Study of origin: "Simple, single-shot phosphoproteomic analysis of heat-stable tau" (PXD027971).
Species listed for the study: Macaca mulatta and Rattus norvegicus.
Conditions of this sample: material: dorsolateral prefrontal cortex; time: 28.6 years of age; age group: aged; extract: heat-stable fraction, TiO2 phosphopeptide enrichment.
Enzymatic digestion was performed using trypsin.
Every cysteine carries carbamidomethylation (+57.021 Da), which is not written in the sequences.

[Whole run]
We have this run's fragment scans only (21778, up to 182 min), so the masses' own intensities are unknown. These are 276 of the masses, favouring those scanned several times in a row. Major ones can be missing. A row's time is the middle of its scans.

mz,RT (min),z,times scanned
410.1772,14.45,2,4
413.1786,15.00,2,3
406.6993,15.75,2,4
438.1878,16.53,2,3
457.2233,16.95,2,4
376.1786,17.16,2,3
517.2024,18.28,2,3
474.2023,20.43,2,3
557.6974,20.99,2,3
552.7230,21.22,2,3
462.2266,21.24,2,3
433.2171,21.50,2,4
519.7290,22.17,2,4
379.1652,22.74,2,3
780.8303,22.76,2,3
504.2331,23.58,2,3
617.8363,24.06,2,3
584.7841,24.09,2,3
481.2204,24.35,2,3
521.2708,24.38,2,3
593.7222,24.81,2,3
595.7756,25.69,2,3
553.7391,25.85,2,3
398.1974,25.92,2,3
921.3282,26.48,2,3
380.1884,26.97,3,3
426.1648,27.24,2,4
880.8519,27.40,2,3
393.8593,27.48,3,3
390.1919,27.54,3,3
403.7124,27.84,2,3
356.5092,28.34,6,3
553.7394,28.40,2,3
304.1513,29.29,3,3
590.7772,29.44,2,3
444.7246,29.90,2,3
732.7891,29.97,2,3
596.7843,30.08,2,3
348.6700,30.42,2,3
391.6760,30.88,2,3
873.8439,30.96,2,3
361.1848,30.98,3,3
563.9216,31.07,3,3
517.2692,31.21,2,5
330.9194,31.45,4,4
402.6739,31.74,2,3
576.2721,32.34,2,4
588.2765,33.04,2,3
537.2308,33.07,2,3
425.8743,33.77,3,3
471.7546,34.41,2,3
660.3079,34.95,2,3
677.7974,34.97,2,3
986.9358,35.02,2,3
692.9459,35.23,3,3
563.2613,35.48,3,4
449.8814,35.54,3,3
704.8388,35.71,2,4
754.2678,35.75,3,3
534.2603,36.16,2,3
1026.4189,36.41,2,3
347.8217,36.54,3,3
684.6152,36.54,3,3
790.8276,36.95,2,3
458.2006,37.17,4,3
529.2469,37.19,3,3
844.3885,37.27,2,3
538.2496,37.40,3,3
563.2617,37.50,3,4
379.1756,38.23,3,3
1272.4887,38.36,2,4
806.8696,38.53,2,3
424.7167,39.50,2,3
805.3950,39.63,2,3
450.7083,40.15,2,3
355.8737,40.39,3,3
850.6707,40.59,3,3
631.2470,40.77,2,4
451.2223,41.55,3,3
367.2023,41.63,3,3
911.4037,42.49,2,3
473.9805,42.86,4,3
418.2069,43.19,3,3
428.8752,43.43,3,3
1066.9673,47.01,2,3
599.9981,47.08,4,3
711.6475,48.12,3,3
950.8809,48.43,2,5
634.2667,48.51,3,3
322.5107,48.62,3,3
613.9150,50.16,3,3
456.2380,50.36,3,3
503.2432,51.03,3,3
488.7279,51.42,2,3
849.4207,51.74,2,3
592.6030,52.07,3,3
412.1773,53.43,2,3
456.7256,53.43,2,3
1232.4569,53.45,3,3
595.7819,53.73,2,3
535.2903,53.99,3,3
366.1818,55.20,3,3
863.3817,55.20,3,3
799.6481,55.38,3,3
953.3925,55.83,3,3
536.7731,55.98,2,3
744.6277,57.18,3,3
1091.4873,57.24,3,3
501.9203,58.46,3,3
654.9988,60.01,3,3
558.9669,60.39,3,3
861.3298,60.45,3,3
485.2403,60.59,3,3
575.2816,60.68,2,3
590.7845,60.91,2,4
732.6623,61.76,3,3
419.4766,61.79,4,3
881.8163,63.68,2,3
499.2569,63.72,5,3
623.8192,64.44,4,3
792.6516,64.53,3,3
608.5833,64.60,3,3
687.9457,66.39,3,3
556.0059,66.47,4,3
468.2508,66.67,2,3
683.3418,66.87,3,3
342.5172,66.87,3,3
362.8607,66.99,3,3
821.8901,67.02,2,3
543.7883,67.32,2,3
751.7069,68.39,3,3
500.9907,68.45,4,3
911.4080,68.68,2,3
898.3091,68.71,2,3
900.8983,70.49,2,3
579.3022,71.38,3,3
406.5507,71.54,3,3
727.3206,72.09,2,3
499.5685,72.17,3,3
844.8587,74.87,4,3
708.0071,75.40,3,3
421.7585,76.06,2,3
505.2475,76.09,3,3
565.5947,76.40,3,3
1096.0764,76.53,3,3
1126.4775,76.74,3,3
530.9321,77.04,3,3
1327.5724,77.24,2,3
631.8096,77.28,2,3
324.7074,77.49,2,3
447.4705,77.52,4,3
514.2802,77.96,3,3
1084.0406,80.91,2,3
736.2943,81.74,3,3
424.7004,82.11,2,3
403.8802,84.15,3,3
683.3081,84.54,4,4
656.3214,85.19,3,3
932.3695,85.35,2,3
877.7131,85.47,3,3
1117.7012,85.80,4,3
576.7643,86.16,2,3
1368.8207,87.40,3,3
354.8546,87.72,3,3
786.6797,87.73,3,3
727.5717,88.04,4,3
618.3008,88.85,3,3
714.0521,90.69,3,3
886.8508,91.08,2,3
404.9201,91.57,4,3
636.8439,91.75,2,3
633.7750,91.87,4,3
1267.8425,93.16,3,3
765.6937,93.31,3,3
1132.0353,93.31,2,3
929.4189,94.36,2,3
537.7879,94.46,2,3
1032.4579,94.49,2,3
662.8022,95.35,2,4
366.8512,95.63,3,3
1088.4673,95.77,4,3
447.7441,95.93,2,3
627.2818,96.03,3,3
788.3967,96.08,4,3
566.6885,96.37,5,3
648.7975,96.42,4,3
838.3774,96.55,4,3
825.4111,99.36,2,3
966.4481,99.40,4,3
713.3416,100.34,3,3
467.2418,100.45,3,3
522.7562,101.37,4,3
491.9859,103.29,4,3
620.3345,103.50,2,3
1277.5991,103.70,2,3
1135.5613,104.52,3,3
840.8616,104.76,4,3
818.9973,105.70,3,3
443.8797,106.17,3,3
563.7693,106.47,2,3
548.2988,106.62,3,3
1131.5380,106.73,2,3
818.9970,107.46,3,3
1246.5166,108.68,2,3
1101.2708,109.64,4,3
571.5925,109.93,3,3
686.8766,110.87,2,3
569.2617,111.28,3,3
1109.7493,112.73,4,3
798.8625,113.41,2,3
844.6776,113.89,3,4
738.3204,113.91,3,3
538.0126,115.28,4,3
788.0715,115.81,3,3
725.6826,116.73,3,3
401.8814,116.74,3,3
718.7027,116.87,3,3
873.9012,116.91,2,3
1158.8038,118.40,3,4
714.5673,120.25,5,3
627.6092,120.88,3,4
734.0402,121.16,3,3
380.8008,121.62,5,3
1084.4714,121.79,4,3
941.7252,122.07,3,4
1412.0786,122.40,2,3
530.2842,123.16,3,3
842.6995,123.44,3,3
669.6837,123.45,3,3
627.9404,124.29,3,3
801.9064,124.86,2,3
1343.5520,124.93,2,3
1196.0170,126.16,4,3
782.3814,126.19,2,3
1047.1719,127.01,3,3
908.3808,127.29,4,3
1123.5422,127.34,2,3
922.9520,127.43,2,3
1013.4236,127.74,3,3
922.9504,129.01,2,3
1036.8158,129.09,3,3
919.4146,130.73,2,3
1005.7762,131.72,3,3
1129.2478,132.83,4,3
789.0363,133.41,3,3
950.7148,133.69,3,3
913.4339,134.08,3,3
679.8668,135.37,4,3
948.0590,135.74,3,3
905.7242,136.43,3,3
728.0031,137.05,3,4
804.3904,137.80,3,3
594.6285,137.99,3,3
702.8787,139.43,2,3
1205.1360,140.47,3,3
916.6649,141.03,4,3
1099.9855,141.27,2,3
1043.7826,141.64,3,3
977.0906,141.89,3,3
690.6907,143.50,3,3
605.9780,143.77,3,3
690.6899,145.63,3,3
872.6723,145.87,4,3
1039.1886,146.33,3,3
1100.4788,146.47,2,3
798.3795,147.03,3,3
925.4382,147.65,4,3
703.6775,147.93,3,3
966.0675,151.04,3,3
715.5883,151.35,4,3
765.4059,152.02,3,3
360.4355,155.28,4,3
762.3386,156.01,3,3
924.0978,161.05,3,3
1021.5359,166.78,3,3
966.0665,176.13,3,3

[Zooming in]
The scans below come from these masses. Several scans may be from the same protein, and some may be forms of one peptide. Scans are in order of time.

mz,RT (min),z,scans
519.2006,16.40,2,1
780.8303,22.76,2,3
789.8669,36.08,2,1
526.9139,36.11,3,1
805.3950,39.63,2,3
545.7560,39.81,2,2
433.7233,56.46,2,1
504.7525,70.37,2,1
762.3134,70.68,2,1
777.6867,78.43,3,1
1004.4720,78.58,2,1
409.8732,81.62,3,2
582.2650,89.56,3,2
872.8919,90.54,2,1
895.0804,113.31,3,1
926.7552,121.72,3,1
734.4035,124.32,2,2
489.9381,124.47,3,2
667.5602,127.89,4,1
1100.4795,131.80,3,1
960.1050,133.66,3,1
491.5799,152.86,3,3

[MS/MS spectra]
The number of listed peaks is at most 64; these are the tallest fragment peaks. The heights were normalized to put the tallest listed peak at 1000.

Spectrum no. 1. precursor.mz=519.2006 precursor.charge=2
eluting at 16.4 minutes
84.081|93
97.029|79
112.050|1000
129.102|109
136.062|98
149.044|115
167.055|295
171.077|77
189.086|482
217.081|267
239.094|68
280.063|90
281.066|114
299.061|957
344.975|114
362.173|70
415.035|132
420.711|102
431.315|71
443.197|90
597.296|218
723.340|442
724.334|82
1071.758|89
Peptide call: SEGS[Phospho]PEHSK
Reliability: probable, 90%
Also possible: n/a
Source protein: Coiled-coil domain containing 85A (CCDC85A, A0A1D5QUR1)
Ion assignments:
m/z 84.081: immonium K-NH3
m/z 129.102: y1-H2O
m/z 189.086: a2
m/z 217.081: b2
m/z 362.173: y7-H3PO4^2
m/z 597.296: y5
m/z 723.340: y7-H3PO4

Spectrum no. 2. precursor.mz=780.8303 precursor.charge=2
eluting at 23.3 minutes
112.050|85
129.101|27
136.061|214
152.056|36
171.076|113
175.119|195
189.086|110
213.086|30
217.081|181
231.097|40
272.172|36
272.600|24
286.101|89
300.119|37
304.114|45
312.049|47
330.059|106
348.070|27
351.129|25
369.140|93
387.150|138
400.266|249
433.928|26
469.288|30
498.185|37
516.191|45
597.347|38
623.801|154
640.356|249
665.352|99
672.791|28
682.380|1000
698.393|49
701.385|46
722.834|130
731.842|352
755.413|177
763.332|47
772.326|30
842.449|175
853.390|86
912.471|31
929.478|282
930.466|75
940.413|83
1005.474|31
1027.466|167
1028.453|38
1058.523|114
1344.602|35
Peptide call: TDSTESSGTQS[Phospho]PKR
Reliability: secure, 99%
Also possible: n/a
Source protein: Adenomatous polyposis coli protein (EGK_16751, G7MVJ3)
Ion assignments:
m/z 175.119: y1
m/z 189.086: a2
m/z 213.086: internal-TE-H2O
m/z 217.081: b2
m/z 231.097: internal-TE
m/z 286.101: b3-H2O
m/z 304.114: b3
m/z 387.150: b4-H2O
m/z 400.266: y3
m/z 469.288: y4-H3PO4
m/z 516.191: b5-H2O
m/z 597.347: y5-H3PO4
m/z 623.801: y12-H3PO4^2
m/z 672.791: y12^2
m/z 698.393: y6-H3PO4
m/z 731.842: parent-H3PO4^2
m/z 755.413: y7-H3PO4
m/z 842.449: y8-H3PO4
m/z 853.390: y7
m/z 929.478: y9-H3PO4
m/z 940.413: y8
m/z 1027.466: y9
m/z 1058.523: y10-H3PO4

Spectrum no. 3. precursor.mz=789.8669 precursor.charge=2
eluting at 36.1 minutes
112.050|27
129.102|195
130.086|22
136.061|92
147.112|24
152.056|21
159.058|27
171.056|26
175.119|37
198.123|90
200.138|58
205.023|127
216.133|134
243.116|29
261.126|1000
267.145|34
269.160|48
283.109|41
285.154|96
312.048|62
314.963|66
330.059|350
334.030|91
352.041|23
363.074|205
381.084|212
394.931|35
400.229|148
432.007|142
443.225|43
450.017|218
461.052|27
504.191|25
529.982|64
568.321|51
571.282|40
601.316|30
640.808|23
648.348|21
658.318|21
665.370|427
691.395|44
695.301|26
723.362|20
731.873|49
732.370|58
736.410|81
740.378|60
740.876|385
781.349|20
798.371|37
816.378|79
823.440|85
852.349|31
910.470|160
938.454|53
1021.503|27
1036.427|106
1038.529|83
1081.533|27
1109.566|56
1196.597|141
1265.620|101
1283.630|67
Peptide call: S[Phospho]KSSAQSSAPPAPGAR
Reliability: probable, 90%
Also possible: SKS[Phospho]SAQSSAPPAPGAR - outside chance, 10%
Source protein: MAP6 domain-containing protein 1 (MAP6D1, H9FZZ6)
Ion assignments, taking the likeliest candidate:
m/z 175.119: y1
m/z 198.123: b2-H3PO4
m/z 285.154: b3-H3PO4
m/z 400.229: y4
m/z 443.225: b5-H3PO4
m/z 568.321: y6
m/z 571.282: b6-H3PO4
m/z 648.348: y7-NH3
m/z 658.318: b7-H3PO4
m/z 665.370: y7
m/z 736.410: y8
m/z 740.876: parent-H3PO4^2
m/z 781.349: parent-NH3^2
m/z 816.378: b9-H3PO4
m/z 823.440: y9
m/z 910.470: y10
m/z 1021.503: y11-NH3
m/z 1038.529: y11
m/z 1081.533: b12-H3PO4
m/z 1109.566: y12
m/z 1196.597: y13
m/z 1265.620: y14-H2O
m/z 1283.630: y14

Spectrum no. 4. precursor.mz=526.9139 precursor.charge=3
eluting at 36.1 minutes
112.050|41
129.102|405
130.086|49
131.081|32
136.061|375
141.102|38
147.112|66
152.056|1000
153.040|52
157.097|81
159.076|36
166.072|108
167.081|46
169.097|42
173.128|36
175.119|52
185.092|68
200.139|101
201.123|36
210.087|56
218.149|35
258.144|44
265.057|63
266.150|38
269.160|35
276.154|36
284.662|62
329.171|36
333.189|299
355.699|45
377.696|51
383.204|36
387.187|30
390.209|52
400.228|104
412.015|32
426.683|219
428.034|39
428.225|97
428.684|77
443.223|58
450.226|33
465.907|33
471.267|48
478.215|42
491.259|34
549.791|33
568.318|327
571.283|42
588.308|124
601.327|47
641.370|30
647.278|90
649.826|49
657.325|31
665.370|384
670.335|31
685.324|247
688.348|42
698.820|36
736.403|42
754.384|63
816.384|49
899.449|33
Peptide call: S[Phospho]KSSAQSSAPPAPGAR
Reliability: outside chance, 35%
Also possible: SKSS[Phospho]AQSSAPPAPGAR - outside chance, 20%; SKSSAQS[Phospho]SAPPAPGAR - outside chance, 20%; SKS[Phospho]SAQSSAPPAPGAR - outside chance, 15%
Source protein: MAP6 domain-containing protein 1 (MAP6D1, H9FZZ6)
Ion assignments, taking the likeliest candidate:
m/z 175.119: y1
m/z 266.150: internal-APP
m/z 276.154: y6-NH3^2
m/z 284.662: y6^2
m/z 333.189: y7^2
m/z 383.204: y4-NH3
m/z 400.228: y4
m/z 443.223: b5-H3PO4
m/z 471.267: y5
m/z 491.259: internal-PPAPGA
m/z 568.318: y6
m/z 571.283: b6-H3PO4
m/z 665.370: y7
m/z 736.403: y8
m/z 816.384: b9-H3PO4

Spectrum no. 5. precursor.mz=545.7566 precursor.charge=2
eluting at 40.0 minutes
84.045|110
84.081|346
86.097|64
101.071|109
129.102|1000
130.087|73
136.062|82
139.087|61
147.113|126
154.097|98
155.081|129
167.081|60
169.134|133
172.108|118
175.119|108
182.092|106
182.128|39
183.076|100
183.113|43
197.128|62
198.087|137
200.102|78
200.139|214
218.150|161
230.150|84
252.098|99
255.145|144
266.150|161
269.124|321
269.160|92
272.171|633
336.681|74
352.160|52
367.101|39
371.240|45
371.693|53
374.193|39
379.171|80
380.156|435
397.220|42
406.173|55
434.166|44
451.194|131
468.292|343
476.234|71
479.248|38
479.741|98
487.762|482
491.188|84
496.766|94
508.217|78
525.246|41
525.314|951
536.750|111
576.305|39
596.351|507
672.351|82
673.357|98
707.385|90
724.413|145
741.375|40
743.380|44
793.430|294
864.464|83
Peptide call: QAS[Phospho]QAGPVPR
Reliability: secure, 99%
Also possible: n/a
Source protein: Synapsin-1 (SYN1, H9EU66)
Ion assignments:
m/z 84.045: immonium Q-NH3
m/z 101.071: a1
m/z 155.081: internal-GP
m/z 169.134: internal-PV-CO
m/z 172.108: a2
m/z 175.119: y1
m/z 182.092: b2-H2O
m/z 183.076: b2-NH3
m/z 197.128: internal-PV
m/z 200.102: b2
m/z 255.145: y2-NH3
m/z 269.124: b3-H3PO4
m/z 272.171: y2
m/z 367.101: b3
m/z 371.240: y3
m/z 397.220: y8-H3PO4^2
m/z 468.292: y4
m/z 496.766: parent-H3PO4^2
m/z 525.246: b6-H3PO4
m/z 525.314: y5
m/z 536.750: parent-H2O^2
m/z 596.351: y6
m/z 707.385: y7-NH3
m/z 724.413: y7
m/z 793.430: y8-H3PO4
m/z 864.464: y9-H3PO4

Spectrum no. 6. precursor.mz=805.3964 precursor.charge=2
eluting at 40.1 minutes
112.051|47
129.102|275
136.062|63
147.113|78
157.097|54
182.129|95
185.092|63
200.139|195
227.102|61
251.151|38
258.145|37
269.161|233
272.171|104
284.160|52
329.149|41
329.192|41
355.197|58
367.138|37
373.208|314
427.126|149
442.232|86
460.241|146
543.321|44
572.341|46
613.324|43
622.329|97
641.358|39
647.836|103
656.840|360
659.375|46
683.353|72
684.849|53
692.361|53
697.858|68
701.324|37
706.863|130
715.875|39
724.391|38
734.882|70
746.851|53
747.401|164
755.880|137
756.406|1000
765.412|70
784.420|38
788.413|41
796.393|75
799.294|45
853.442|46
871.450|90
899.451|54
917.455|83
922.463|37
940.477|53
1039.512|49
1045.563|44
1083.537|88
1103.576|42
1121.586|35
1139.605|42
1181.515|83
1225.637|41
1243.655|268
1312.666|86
Peptide call: no confident match

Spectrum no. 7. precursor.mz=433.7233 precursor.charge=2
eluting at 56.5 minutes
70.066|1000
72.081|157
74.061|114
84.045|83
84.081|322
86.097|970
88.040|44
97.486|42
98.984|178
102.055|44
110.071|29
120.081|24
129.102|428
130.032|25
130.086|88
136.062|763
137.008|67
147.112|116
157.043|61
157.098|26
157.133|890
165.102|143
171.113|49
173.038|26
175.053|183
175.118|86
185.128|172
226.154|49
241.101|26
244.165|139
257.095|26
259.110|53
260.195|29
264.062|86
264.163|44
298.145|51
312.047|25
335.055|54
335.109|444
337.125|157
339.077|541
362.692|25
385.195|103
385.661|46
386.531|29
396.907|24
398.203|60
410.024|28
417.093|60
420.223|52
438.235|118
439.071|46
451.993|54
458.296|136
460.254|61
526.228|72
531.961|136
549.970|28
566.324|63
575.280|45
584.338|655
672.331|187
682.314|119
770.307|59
Peptide call: ALGS[Phospho]PTLK
Reliability: probable, 90%
Also possible: n/a
Source protein: Protein FAM110B (FAM110B, G7MZE6)
Ion assignments:
m/z 70.066: immonium P
m/z 74.061: immonium T
m/z 84.081: immonium K-NH3
m/z 86.097: immonium L/I
m/z 129.102: y1-H2O
m/z 130.086: y1-NH3
m/z 147.112: y1
m/z 157.133: a2
m/z 171.113: internal-LG
m/z 185.128: b2
m/z 260.195: y2
m/z 264.163: y5-H3PO4^2
m/z 398.203: y7^2
m/z 458.296: y4
m/z 584.338: y6-H3PO4
m/z 682.314: y6

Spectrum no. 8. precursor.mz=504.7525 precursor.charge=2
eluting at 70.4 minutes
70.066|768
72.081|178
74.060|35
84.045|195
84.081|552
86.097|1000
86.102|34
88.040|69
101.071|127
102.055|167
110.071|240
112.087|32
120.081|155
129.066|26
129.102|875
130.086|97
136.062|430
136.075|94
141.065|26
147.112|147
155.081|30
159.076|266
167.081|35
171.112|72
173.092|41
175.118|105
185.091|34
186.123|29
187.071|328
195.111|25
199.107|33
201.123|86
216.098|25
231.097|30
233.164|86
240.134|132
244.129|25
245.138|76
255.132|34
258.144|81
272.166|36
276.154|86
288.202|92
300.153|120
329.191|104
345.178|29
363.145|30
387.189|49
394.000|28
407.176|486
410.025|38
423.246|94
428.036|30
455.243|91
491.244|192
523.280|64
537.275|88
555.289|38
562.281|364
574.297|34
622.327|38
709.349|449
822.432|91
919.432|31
Peptide call: DALFASQEK
Reliability: secure, 99%
Also possible: n/a
Source protein: Peroxisomal biogenesis factor 19 (PEX19, H9ERK8)
Ion assignments:
m/z 84.045: immonium E-H2O
m/z 84.081: immonium K-NH3
m/z 86.097: immonium L/I
m/z 88.040: a1
m/z 101.071: immonium Q
m/z 102.055: immonium E
m/z 120.081: immonium F
m/z 129.102: y1-H2O
m/z 130.086: y1-NH3
m/z 147.112: y1
m/z 159.076: a2
m/z 187.071: b2
m/z 258.144: y2-H2O
m/z 276.154: y2
m/z 300.153: b3
m/z 387.189: y3-NH3
m/z 491.244: y4
m/z 562.281: y5
m/z 709.349: y6
m/z 822.432: y7

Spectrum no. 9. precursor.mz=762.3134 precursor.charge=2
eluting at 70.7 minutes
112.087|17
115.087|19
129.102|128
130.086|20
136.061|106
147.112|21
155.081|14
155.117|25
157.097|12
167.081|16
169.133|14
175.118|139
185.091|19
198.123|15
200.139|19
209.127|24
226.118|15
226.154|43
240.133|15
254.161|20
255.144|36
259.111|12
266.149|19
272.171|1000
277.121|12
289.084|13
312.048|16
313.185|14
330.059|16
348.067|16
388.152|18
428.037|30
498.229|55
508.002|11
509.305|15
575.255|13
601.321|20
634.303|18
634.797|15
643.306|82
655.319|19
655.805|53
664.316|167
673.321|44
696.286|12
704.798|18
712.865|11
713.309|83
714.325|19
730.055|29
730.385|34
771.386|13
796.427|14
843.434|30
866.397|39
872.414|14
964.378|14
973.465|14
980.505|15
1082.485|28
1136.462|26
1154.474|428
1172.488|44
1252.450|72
Peptide call: [Acetyl]-MDVAES[Phospho]PERDPR
Reliability: probable, 90%
Also possible: n/a
Source protein: E3 ligase CCCH-type zinc finger domain-containing protein (EGK_13101, G7NPH6)
Ion assignments:
m/z 112.087: immonium R-NH3
m/z 175.118: y1
m/z 254.161: y2-H2O
m/z 255.144: y2-NH3
m/z 272.171: y2
m/z 289.084: b2
m/z 388.152: b3
m/z 498.229: internal-PERD
m/z 655.319: y5-NH3
m/z 1136.462: y9
m/z 1154.474: b10-H3PO4
m/z 1252.450: b10

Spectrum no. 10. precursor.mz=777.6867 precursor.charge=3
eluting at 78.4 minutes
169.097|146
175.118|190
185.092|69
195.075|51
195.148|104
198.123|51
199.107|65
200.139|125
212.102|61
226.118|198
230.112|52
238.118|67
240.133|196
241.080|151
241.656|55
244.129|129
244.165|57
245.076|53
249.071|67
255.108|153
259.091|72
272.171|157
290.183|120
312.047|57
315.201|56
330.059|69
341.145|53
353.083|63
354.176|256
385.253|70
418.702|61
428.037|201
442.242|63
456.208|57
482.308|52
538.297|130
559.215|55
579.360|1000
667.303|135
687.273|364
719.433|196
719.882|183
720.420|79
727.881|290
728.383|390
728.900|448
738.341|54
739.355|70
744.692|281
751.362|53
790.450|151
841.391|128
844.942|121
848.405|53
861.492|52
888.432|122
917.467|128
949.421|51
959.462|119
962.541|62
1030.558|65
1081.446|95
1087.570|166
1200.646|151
Peptide call: MSDPQQPAASEGATAAAS[Phospho]PPPLR as its M+1 isotope
Reliability: secure, 99%
Also possible: n/a
Source protein: Synaptic vesicle membrane protein VAT-1 homolog (VAT1, Q3I1S1)
Ion assignments:
m/z 175.118: y1
m/z 212.102: internal-AAS-H2O
m/z 226.118: internal-ATA-H2O
m/z 230.112: internal-AAS
m/z 240.133: internal-PAA
m/z 241.656: y4^2
m/z 244.129: internal-ATA
m/z 290.183: y5^2
m/z 341.145: internal-DPQ
m/z 354.176: internal-PQQ
m/z 385.253: y3
m/z 456.208: internal-PAASE
m/z 482.308: y4
m/z 559.215: b5
m/z 579.360: y5
m/z 687.273: b6
m/z 738.341: y15^2
m/z 744.692: parent-H3PO4^3
m/z 790.450: y8-H3PO4
m/z 861.492: y9-H3PO4
m/z 888.432: y8
m/z 959.462: y9
m/z 962.541: y10-H3PO4

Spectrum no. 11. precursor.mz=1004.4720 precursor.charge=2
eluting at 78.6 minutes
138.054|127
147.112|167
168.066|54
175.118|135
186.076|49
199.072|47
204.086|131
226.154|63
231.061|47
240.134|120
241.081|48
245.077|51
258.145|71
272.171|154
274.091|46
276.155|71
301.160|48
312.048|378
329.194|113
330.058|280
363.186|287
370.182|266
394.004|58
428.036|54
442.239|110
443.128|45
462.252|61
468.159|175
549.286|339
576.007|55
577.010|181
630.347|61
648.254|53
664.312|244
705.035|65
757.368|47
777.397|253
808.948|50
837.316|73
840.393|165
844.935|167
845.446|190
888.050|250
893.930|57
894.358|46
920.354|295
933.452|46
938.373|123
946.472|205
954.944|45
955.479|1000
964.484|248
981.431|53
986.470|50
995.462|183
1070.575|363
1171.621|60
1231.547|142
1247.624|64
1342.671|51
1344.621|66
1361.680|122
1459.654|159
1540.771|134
Peptide call: SGRS[Phospho]PTGNTPPVIDSVSEK
Reliability: secure, 99%
Also possible: n/a
Source protein: Adenomatous polyposis coli protein (EGK_16751, G7MVJ3)
Ion assignments:
m/z 147.112: y1
m/z 258.145: y2-H2O
m/z 276.155: y2
m/z 301.160: b3
m/z 363.186: y3
m/z 370.182: b4-H3PO4
m/z 462.252: y4
m/z 468.159: b4
m/z 549.286: y5
m/z 648.254: b6-H2O
m/z 664.312: y6
m/z 777.397: y7
m/z 837.316: b8
m/z 840.393: b9-H3PO4
m/z 920.354: b9-H2O
m/z 938.373: b9
m/z 955.479: parent-H3PO4^2
m/z 995.462: parent-H2O^2
m/z 1070.575: y10
m/z 1171.621: y11
m/z 1231.547: b12
m/z 1342.671: y13
m/z 1344.621: b13
m/z 1361.680: b14-H3PO4
m/z 1459.654: b14
m/z 1540.771: y15

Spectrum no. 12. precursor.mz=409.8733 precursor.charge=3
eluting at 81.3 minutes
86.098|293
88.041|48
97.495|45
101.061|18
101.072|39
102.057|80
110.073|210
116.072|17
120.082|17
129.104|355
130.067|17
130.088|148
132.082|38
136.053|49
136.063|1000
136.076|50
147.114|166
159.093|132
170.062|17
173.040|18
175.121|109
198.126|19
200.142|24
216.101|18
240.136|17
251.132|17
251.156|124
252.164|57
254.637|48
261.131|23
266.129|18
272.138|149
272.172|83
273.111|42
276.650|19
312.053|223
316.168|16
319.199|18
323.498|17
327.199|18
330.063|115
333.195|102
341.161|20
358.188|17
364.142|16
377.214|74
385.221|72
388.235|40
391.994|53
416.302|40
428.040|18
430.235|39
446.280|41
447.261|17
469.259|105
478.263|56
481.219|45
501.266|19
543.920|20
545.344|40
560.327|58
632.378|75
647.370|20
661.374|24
Peptide call: no confident match

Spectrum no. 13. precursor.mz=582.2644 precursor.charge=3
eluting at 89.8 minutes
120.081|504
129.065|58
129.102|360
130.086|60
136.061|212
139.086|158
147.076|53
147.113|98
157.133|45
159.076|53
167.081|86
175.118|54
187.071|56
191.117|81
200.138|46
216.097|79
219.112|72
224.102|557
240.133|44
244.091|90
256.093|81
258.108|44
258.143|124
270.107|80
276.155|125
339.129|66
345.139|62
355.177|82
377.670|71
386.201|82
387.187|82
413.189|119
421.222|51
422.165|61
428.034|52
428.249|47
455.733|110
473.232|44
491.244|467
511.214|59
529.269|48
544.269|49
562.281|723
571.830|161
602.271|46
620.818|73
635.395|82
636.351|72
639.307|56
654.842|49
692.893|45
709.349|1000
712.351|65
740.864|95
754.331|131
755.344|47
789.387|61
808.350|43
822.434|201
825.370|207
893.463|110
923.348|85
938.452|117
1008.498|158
Relative to scan 8, this peptide measures about 736.28 Da heavier. Recurring here: scan 8's y1, y2, y4, y5, y6 and y7. Moved by the same mass: that scan's b2 to 923.348 (b9 here).
Peptide call: S[Phospho]PGDTAKDALFASQEK
Reliability: secure, 99%
Also possible: n/a
Source protein: Peroxisomal biogenesis factor 19 (PEX19, H9ERK8)
Ion assignments:
m/z 120.081: immonium F
m/z 129.102: y1-H2O
m/z 130.086: y1-NH3
m/z 147.113: y1
m/z 159.076: internal-AS
m/z 167.081: b2-H3PO4
m/z 187.071: internal-DA
m/z 191.117: internal-FA-CO
m/z 200.138: internal-AK
m/z 216.097: internal-SQ
m/z 219.112: internal-FA
m/z 224.102: b3-H3PO4
m/z 258.108: internal-QE
m/z 258.143: y2-H2O
m/z 270.107: internal-PGD
m/z 276.155: y2
m/z 339.129: b4-H3PO4
m/z 345.139: internal-SQE
m/z 355.177: y6^2
m/z 377.670: b8-H3PO4^2
m/z 386.201: y3-H2O
m/z 387.187: y3-NH3
m/z 413.189: b9-H3PO4^2
m/z 428.249: internal-KDAL
m/z 473.232: y4-H2O
m/z 491.244: y4
m/z 511.214: b6-H3PO4
m/z 544.269: y5-H2O
m/z 562.281: y5
m/z 639.307: b7-H3PO4
m/z 654.842: y12^2
m/z 709.349: y6
m/z 712.351: y13^2
m/z 740.864: y14^2
m/z 754.331: b8-H3PO4
m/z 789.387: y15^2
m/z 822.434: y7
m/z 825.370: b9-H3PO4
m/z 893.463: y8
m/z 923.348: b9
m/z 938.452: b10-H3PO4
m/z 1008.498: y9

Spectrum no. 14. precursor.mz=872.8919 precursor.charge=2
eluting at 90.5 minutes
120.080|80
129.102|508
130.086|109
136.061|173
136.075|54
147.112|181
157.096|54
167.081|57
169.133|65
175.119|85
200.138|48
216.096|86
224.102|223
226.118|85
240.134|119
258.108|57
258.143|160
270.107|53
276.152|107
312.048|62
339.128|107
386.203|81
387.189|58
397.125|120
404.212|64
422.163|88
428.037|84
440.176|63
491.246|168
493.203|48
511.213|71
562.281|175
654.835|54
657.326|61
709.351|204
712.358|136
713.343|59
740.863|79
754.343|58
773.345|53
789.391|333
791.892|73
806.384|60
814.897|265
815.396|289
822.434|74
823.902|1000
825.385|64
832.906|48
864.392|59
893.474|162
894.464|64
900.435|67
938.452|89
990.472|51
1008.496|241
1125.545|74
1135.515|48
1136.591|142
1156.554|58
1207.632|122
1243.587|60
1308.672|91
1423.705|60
The same neutral mass as scan 13, in a different charge state. The peaks in common include that scan's y6, y7, y8, y9, y12^2, y13^2, y14^2 and y15^2.
Peptide call: S[Phospho]PGDTAKDALFASQEK
Reliability: secure, 99%
Also possible: n/a
Source protein: Peroxisomal biogenesis factor 19 (PEX19, H9ERK8)
Ion assignments:
m/z 120.080: immonium F
m/z 129.102: y1-H2O
m/z 130.086: y1-NH3
m/z 147.112: y1
m/z 167.081: b2-H3PO4
m/z 200.138: internal-AK
m/z 216.096: internal-SQ
m/z 224.102: b3-H3PO4
m/z 258.108: internal-QE
m/z 258.143: y2-H2O
m/z 270.107: internal-PGD
m/z 276.152: y2
m/z 339.128: b4-H3PO4
m/z 386.203: y3-H2O
m/z 387.189: y3-NH3
m/z 404.212: y3
m/z 440.176: b5-H3PO4
m/z 491.246: y4
m/z 511.213: b6-H3PO4
m/z 562.281: y5
m/z 654.835: y12^2
m/z 709.351: y6
m/z 712.358: y13^2
m/z 740.863: y14^2
m/z 754.343: b8-H3PO4
m/z 789.391: y15^2
m/z 822.434: y7
m/z 823.902: parent-H3PO4^2
m/z 893.474: y8
m/z 938.452: b10-H3PO4
m/z 990.472: y9-H2O
m/z 1008.496: y9
m/z 1136.591: y10
m/z 1156.554: b12-H3PO4
m/z 1207.632: y11
m/z 1243.587: b13-H3PO4
m/z 1308.672: y12
m/z 1423.705: y13

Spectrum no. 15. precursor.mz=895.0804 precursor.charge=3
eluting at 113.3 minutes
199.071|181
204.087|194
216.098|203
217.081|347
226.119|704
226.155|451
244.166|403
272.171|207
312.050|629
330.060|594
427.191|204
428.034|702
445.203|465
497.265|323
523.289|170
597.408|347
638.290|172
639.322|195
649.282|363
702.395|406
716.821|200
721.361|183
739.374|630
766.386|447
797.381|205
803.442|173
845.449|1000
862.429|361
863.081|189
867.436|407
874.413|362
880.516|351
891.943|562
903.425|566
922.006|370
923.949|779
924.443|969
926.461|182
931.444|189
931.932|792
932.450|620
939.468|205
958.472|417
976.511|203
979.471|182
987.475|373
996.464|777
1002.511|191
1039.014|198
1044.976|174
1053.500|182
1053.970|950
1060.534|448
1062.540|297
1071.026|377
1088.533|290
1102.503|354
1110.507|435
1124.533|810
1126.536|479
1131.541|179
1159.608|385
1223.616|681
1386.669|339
Peptide call: SGAQTPKS[Phospho]PPEHYVQETPLM[Oxidation]FSR
Reliability: secure, 98%
Also possible: n/a
Source protein: Adenomatous polyposis coli protein (EGK_16751, G7MVJ3)
Ion assignments:
m/z 216.098: b3
m/z 427.191: b5-H2O
m/z 445.203: b5
m/z 649.282: b12^2
m/z 702.395: y6-CH4SO
m/z 739.374: b8-H3PO4
m/z 766.386: y6
m/z 803.442: y7-CH4SO
m/z 862.429: parent-H3PO4^3
m/z 867.436: y7
m/z 891.943: y15-CH4SO^2
m/z 923.949: y15^2
m/z 924.443: y15^2 isotope
m/z 958.472: y16-H3PO4^2
m/z 979.471: y8-NH3
m/z 996.464: y8
m/z 1060.534: y9-CH4SO
m/z 1062.540: b11-H3PO4
m/z 1071.026: y18-H3PO4^2
m/z 1124.533: y9
m/z 1159.608: y10-CH4SO
m/z 1223.616: y10
m/z 1386.669: y11

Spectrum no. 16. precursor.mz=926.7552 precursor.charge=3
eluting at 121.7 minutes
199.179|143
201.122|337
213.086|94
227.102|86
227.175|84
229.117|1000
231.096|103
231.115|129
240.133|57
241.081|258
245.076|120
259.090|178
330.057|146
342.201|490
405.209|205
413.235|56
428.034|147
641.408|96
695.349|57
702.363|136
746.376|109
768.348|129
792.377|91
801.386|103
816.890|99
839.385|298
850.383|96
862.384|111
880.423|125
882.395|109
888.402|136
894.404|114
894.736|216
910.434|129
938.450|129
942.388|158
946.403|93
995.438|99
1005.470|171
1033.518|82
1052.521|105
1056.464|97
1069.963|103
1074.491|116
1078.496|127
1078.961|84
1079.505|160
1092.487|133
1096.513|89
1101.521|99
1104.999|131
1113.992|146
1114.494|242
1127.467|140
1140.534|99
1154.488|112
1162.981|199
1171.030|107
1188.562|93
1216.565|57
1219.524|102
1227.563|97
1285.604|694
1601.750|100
Peptide call: VEIIANDQGNRTT[Phospho]PSYVAFTDTER as its M+1 isotope
Reliability: uncertain, 40%
Also possible: VEIIANDQGN[Deamidated]RT[Phospho]TPSYVAFTDTER - outside chance, 30%; VEIIANDQGNRT[Phospho]TPSYVAFTDTER as its M+1 isotope - outside chance, 10%
Source protein: Heat shock cognate 71 kDa protein (Hspa8, P63018, Rattus norvegicus) (or a close relative), if the peptide is right
Ion assignments, taking the likeliest candidate:
m/z 201.122: a2
m/z 229.117: b2
m/z 342.201: b3
m/z 405.209: y3
m/z 746.376: b14-H3PO4^2
m/z 768.348: y6
m/z 839.385: y7
m/z 862.384: y14^2
m/z 938.450: y8
m/z 1005.470: b18^2
m/z 1101.521: y9
m/z 1188.562: y10
m/z 1285.604: y11

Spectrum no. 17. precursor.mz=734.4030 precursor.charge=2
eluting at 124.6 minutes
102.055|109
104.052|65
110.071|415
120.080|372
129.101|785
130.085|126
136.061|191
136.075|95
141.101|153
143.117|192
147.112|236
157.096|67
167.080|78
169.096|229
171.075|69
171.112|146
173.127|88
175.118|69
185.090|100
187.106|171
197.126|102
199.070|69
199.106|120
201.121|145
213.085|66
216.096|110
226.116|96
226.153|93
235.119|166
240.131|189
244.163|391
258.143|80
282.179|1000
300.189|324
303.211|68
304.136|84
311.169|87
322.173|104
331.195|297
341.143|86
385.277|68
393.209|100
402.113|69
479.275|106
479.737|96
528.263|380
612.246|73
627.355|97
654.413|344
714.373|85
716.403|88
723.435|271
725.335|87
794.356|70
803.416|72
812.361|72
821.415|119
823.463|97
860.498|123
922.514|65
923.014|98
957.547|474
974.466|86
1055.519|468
Peptide call: VSLLPHS[Phospho]PLLSPK
Reliability: secure, 99%
Also possible: n/a
Source protein: NAC alpha domain containing (NACAD, A0A1D5RG26)
Ion assignments:
m/z 110.071: immonium H
m/z 129.101: y1-H2O
m/z 130.085: y1-NH3
m/z 147.112: y1
m/z 157.096: internal-SP-CO
m/z 167.080: internal-SP-H2O
m/z 169.096: b2-H2O
m/z 173.127: internal-SL-CO
m/z 185.090: internal-SP
m/z 187.106: b2
m/z 201.121: internal-SL
m/z 226.153: y2-H2O
m/z 235.119: internal-PH
m/z 244.163: y2
m/z 282.179: b3-H2O
m/z 300.189: b3
m/z 331.195: y3
m/z 402.113: internal-PHS[Phospho]
m/z 479.275: y9-H3PO4^2
m/z 479.737: y8^2
m/z 528.263: y9^2
m/z 612.246: internal-PHS[Phospho]PL
m/z 654.413: y6
m/z 716.403: b7-H3PO4
m/z 723.435: y7-H3PO4
m/z 725.335: internal-PHS[Phospho]PLL
m/z 821.415: y7
m/z 860.498: y8-H3PO4
m/z 957.547: y9-H3PO4
m/z 1055.519: y9

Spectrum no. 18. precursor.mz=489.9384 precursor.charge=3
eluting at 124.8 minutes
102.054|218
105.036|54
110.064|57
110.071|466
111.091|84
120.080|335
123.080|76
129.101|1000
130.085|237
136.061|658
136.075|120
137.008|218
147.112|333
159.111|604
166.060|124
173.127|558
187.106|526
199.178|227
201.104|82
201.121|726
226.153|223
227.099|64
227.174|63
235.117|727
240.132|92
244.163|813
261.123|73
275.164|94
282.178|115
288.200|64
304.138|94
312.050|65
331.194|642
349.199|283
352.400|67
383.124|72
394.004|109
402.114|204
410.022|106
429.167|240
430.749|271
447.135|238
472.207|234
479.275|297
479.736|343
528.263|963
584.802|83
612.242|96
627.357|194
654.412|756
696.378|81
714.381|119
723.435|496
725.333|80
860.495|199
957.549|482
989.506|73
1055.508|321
The same neutral mass as scan 17, in a different charge state and at about the same time. Shared peaks include that scan's b2, y1, y2, y3, y6, y8^2 and y9^2.
Peptide call: VSLLPHS[Phospho]PLLSPK
Reliability: secure, 99%
Also possible: n/a
Source protein: NAC alpha domain containing (NACAD, A0A1D5RG26)
Ion assignments:
m/z 110.071: immonium H
m/z 129.101: y1-H2O
m/z 130.085: y1-NH3
m/z 147.112: y1
m/z 159.111: a2
m/z 173.127: internal-SL-CO
m/z 187.106: b2
m/z 199.178: internal-LL-CO
m/z 201.121: internal-SL
m/z 226.153: y2-H2O
m/z 227.174: internal-LL
m/z 235.117: internal-PH
m/z 244.163: y2
m/z 282.178: b3-H2O
m/z 331.194: y3
m/z 402.114: internal-PHS[Phospho]
m/z 430.749: y8-H3PO4^2
m/z 479.275: y9-H3PO4^2
m/z 479.736: y8^2
m/z 528.263: y9^2
m/z 584.802: y10^2
m/z 654.412: y6
m/z 723.435: y7-H3PO4
m/z 725.333: internal-PHS[Phospho]PLL
m/z 860.495: y8-H3PO4
m/z 957.549: y9-H3PO4

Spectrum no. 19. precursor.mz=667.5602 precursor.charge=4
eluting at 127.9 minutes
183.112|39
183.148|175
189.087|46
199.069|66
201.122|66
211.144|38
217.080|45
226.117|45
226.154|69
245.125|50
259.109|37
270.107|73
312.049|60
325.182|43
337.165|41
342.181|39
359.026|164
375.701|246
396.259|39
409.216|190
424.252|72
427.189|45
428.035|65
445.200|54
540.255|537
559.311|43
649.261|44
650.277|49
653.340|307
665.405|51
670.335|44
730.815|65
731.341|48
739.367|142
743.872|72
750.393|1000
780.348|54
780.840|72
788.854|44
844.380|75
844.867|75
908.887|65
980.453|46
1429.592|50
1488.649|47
Peptide call: SGAQTPKS[Phospho]PPEHYVQETPLMFSR
Reliability: favoured, 65%
Also possible: SGAQTPKSPPEHY[Phospho]VQETPLMFSR - outside chance, 15%; SGAQT[Phospho]PKSPPEHYVQETPLMFSR - outside chance, 5%
Source protein: Adenomatous polyposis coli protein (EGK_16751, G7MVJ3)
Ion assignments, taking the likeliest candidate:
m/z 183.148: internal-PL-CO
m/z 211.144: internal-PL
m/z 226.154: internal-PK
m/z 245.125: y2-NH3
m/z 342.181: internal-PLM
m/z 375.701: y6^2
m/z 409.216: y3
m/z 427.189: b5-H2O
m/z 445.200: b5
m/z 540.255: y4
m/z 653.340: y5
m/z 670.335: b7
m/z 730.815: b13^2
m/z 739.367: b8-H3PO4
m/z 750.393: y6
m/z 780.348: b14^2
m/z 844.380: b15^2
m/z 908.887: b16^2

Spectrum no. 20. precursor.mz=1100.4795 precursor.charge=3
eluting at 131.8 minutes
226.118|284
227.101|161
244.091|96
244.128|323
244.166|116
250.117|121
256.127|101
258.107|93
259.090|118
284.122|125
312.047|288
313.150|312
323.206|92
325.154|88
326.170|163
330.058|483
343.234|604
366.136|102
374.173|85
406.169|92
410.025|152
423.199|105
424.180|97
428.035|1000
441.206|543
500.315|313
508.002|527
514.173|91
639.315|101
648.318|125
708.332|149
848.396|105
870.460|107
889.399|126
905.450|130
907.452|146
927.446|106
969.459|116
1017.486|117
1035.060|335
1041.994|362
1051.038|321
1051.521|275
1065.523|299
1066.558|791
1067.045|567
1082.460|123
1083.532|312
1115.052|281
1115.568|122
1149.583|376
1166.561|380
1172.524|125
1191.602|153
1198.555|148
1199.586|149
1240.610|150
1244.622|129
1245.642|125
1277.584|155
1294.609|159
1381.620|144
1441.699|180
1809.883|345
Peptide call: GSVS[Phospho]QPST[Phospho]PS[Phospho]PPKPTGIFQTSANSSFEPVK
Reliability: uncertain, 55%
Also possible: GSVS[Phospho]QPS[Phospho]TPS[Phospho]PPKPTGIFQTSANSSFEPVK - outside chance, 25%
Source protein: Protein transport protein sec16 (SEC16A, F7DM84), if the peptide is right
Ion assignments, taking the likeliest candidate:
m/z 226.118: b3-H2O
m/z 244.128: b3
m/z 256.127: internal-PTG
m/z 313.150: b4-H3PO4
m/z 323.206: internal-PPK
m/z 326.170: internal-EPV
m/z 343.234: y3
m/z 374.173: internal-FEP
m/z 441.206: b5-H3PO4
m/z 639.315: y12-NH3^2
m/z 905.450: y17^2
m/z 907.452: y8
m/z 1065.523: y10
m/z 1066.558: y20^2
m/z 1149.583: y22-H3PO4^2
m/z 1166.561: y11
m/z 1277.584: y12-NH3
m/z 1294.609: y12
m/z 1441.699: y13
m/z 1809.883: y17

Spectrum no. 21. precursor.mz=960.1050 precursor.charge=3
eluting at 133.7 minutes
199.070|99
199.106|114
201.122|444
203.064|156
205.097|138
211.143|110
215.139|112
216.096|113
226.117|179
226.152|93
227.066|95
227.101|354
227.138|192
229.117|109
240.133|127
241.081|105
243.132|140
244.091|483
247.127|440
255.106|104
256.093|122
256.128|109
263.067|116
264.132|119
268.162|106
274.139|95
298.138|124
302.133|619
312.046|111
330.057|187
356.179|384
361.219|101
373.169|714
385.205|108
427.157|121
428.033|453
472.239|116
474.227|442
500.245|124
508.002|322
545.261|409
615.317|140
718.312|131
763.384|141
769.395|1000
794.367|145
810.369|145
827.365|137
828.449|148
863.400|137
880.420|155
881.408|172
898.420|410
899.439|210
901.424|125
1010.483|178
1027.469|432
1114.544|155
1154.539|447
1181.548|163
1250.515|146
Peptide call: SDVAVPLTLHGYS[Phospho]DLDSEEPGPGGAASR as its M+1 isotope
Reliability: uncertain, 50%
Also possible: SDVAVPLT[Phospho]LHGYSDLDSEEPGPGGAASR as its M+1 isotope - outside chance, 30%; SDVAVPLTLHGYSDLDS[Phospho]EEPGPGGAASR as its M+1 isotope - outside chance, 10%
Source protein: MAP6 domain-containing protein 1 (MAP6D1, H9FZZ6)
Ion assignments, taking the likeliest candidate:
m/z 203.064: b2
m/z 268.162: internal-AVP
m/z 274.139: a3
m/z 302.133: b3
m/z 373.169: b4
m/z 385.205: y9^2
m/z 472.239: b5
m/z 500.245: y6-H2O
m/z 615.317: y7
m/z 769.395: y9
m/z 880.420: y10-H2O
m/z 881.408: y10-NH3
m/z 898.420: y10
m/z 1027.469: y11
m/z 1154.539: y23-H3PO4^2

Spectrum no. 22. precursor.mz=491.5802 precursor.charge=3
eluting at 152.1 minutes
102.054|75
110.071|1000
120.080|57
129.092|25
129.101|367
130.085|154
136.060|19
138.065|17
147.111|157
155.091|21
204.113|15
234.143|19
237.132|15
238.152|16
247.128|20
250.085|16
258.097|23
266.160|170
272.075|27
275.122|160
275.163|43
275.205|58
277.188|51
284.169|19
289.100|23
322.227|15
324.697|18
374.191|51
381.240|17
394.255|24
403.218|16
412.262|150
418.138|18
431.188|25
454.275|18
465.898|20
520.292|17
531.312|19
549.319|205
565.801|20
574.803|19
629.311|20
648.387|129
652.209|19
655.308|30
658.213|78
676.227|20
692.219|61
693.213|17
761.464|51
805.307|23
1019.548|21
Peptide call: ANNFS[Phospho]PLVTSTLK as its M+1 isotope
Reliability: uncertain, 60%
Also possible: n/a
Source protein: Regulator of G-protein signaling 22 (RGS22, F6QEJ0), if the peptide is right
Ion assignments:
m/z 120.080: immonium F
m/z 129.101: y1-H2O
m/z 130.085: y1-NH3
m/z 147.111: y1
m/z 266.160: y5-H2O^2
m/z 275.163: y5^2
m/z 324.697: y6^2
m/z 381.240: y7^2
m/z 403.218: internal-TSTL
m/z 531.312: y5-H2O
m/z 549.319: y5
m/z 648.387: y6
m/z 761.464: y7

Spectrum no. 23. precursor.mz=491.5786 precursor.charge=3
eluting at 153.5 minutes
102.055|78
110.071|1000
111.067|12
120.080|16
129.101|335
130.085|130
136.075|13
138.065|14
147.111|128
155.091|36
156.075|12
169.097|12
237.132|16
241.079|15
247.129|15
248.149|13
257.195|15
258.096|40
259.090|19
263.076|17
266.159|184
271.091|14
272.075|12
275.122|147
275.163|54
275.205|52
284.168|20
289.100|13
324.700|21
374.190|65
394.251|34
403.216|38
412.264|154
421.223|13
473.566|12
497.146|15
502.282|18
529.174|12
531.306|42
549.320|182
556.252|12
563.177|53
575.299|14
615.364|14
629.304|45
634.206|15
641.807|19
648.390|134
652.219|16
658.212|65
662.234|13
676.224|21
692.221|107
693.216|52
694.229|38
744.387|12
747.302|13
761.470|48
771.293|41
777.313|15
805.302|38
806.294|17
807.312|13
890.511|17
Peptide call: ANNFS[Phospho]PLVTSTLK as its M+1 isotope
Reliability: uncertain, 60%
Also possible: n/a
Source protein: Regulator of G-protein signaling 22 (RGS22, F6QEJ0), if the peptide is right
Ion assignments:
m/z 120.080: immonium F
m/z 129.101: y1-H2O
m/z 130.085: y1-NH3
m/z 147.111: y1
m/z 266.159: y5-H2O^2
m/z 275.163: y5^2
m/z 324.700: y6^2
m/z 403.216: internal-TSTL
m/z 531.306: y5-H2O
m/z 549.320: y5
m/z 648.390: y6
m/z 761.470: y7

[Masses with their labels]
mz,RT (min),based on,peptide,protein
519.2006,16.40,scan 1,SEGS[Phospho]PEHSK,CCDC85A
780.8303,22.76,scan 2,TDSTESSGTQS[Phospho]PKR,Adenomatous polyposis coli protein (G7MVJ3)
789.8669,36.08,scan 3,S[Phospho]KSSAQSSAPPAPGAR (site uncertain),MAP6D1
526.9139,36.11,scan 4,S[Phospho]KSSAQSSAPPAPGAR (site uncertain),MAP6D1
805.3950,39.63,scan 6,unknown,-
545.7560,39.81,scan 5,QAS[Phospho]QAGPVPR,SYN1
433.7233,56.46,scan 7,ALGS[Phospho]PTLK,FAM110B
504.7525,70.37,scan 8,DALFASQEK,PEX19
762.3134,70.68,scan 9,[Acetyl]-MDVAES[Phospho]PERDPR,E3 ligase CCCH-type zinc finger domain-containing protein (G7NPH6)
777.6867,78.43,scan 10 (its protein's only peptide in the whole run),MSDPQQPAASEGATAAAS[Phospho]PPPLR as its M+1 isotope,VAT1 (rests on one peptide)
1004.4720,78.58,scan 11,SGRS[Phospho]PTGNTPPVIDSVSEK,Adenomatous polyposis coli protein (G7MVJ3)
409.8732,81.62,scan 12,unknown,-
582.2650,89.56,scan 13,S[Phospho]PGDTAKDALFASQEK,PEX19
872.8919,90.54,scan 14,S[Phospho]PGDTAKDALFASQEK,PEX19
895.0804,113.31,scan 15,SGAQTPKS[Phospho]PPEHYVQETPLM[Oxidation]FSR,Adenomatous polyposis coli protein (G7MVJ3)
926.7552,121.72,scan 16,VEIIANDQGNRTT[Phospho]PSYVAFTDTER as its M+1 isotope (only a guess),"Hspa8 (or a close relative), if the peptide is right"
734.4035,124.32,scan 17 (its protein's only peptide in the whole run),VSLLPHS[Phospho]PLLSPK,NACAD (rests on one peptide)
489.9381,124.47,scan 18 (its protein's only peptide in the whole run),VSLLPHS[Phospho]PLLSPK,NACAD (rests on one peptide)
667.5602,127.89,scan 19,SGAQTPKS[Phospho]PPEHYVQETPLMFSR (site uncertain),Adenomatous polyposis coli protein (G7MVJ3)
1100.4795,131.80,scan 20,GSVS[Phospho]QPST[Phospho]PS[Phospho]PPKPTGIFQTSANSSFEPVK (uncertain),"SEC16A, if the peptide is right"
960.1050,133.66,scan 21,SDVAVPLTLHGYS[Phospho]DLDSEEPGPGGAASR as its M+1 isotope (site uncertain),MAP6D1
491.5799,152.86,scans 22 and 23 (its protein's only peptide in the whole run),ANNFS[Phospho]PLVTSTLK as its M+1 isotope (uncertain),"RGS22, if the peptide is right (rests on one peptide)"

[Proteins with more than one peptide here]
- Scans 2, 11, 15 and 19: 3 peptides of Adenomatous polyposis coli protein (EGK_16751, G7MVJ3). These scans cover residues 1458-1480, 2766-2784 and 2914-2927 of its 2937 residues.
- Scans 3, 4 and 21: 2 peptides of MAP6 domain-containing protein 1 (MAP6D1, H9FZZ6). These scans cover residues 22-49 and 98-113 of its 199 residues.
- Scans 8, 13 and 14: 2 peptides of Peroxisomal biogenesis factor 19 (PEX19, H9ERK8). These scans cover residues 54-69 of its 299 residues.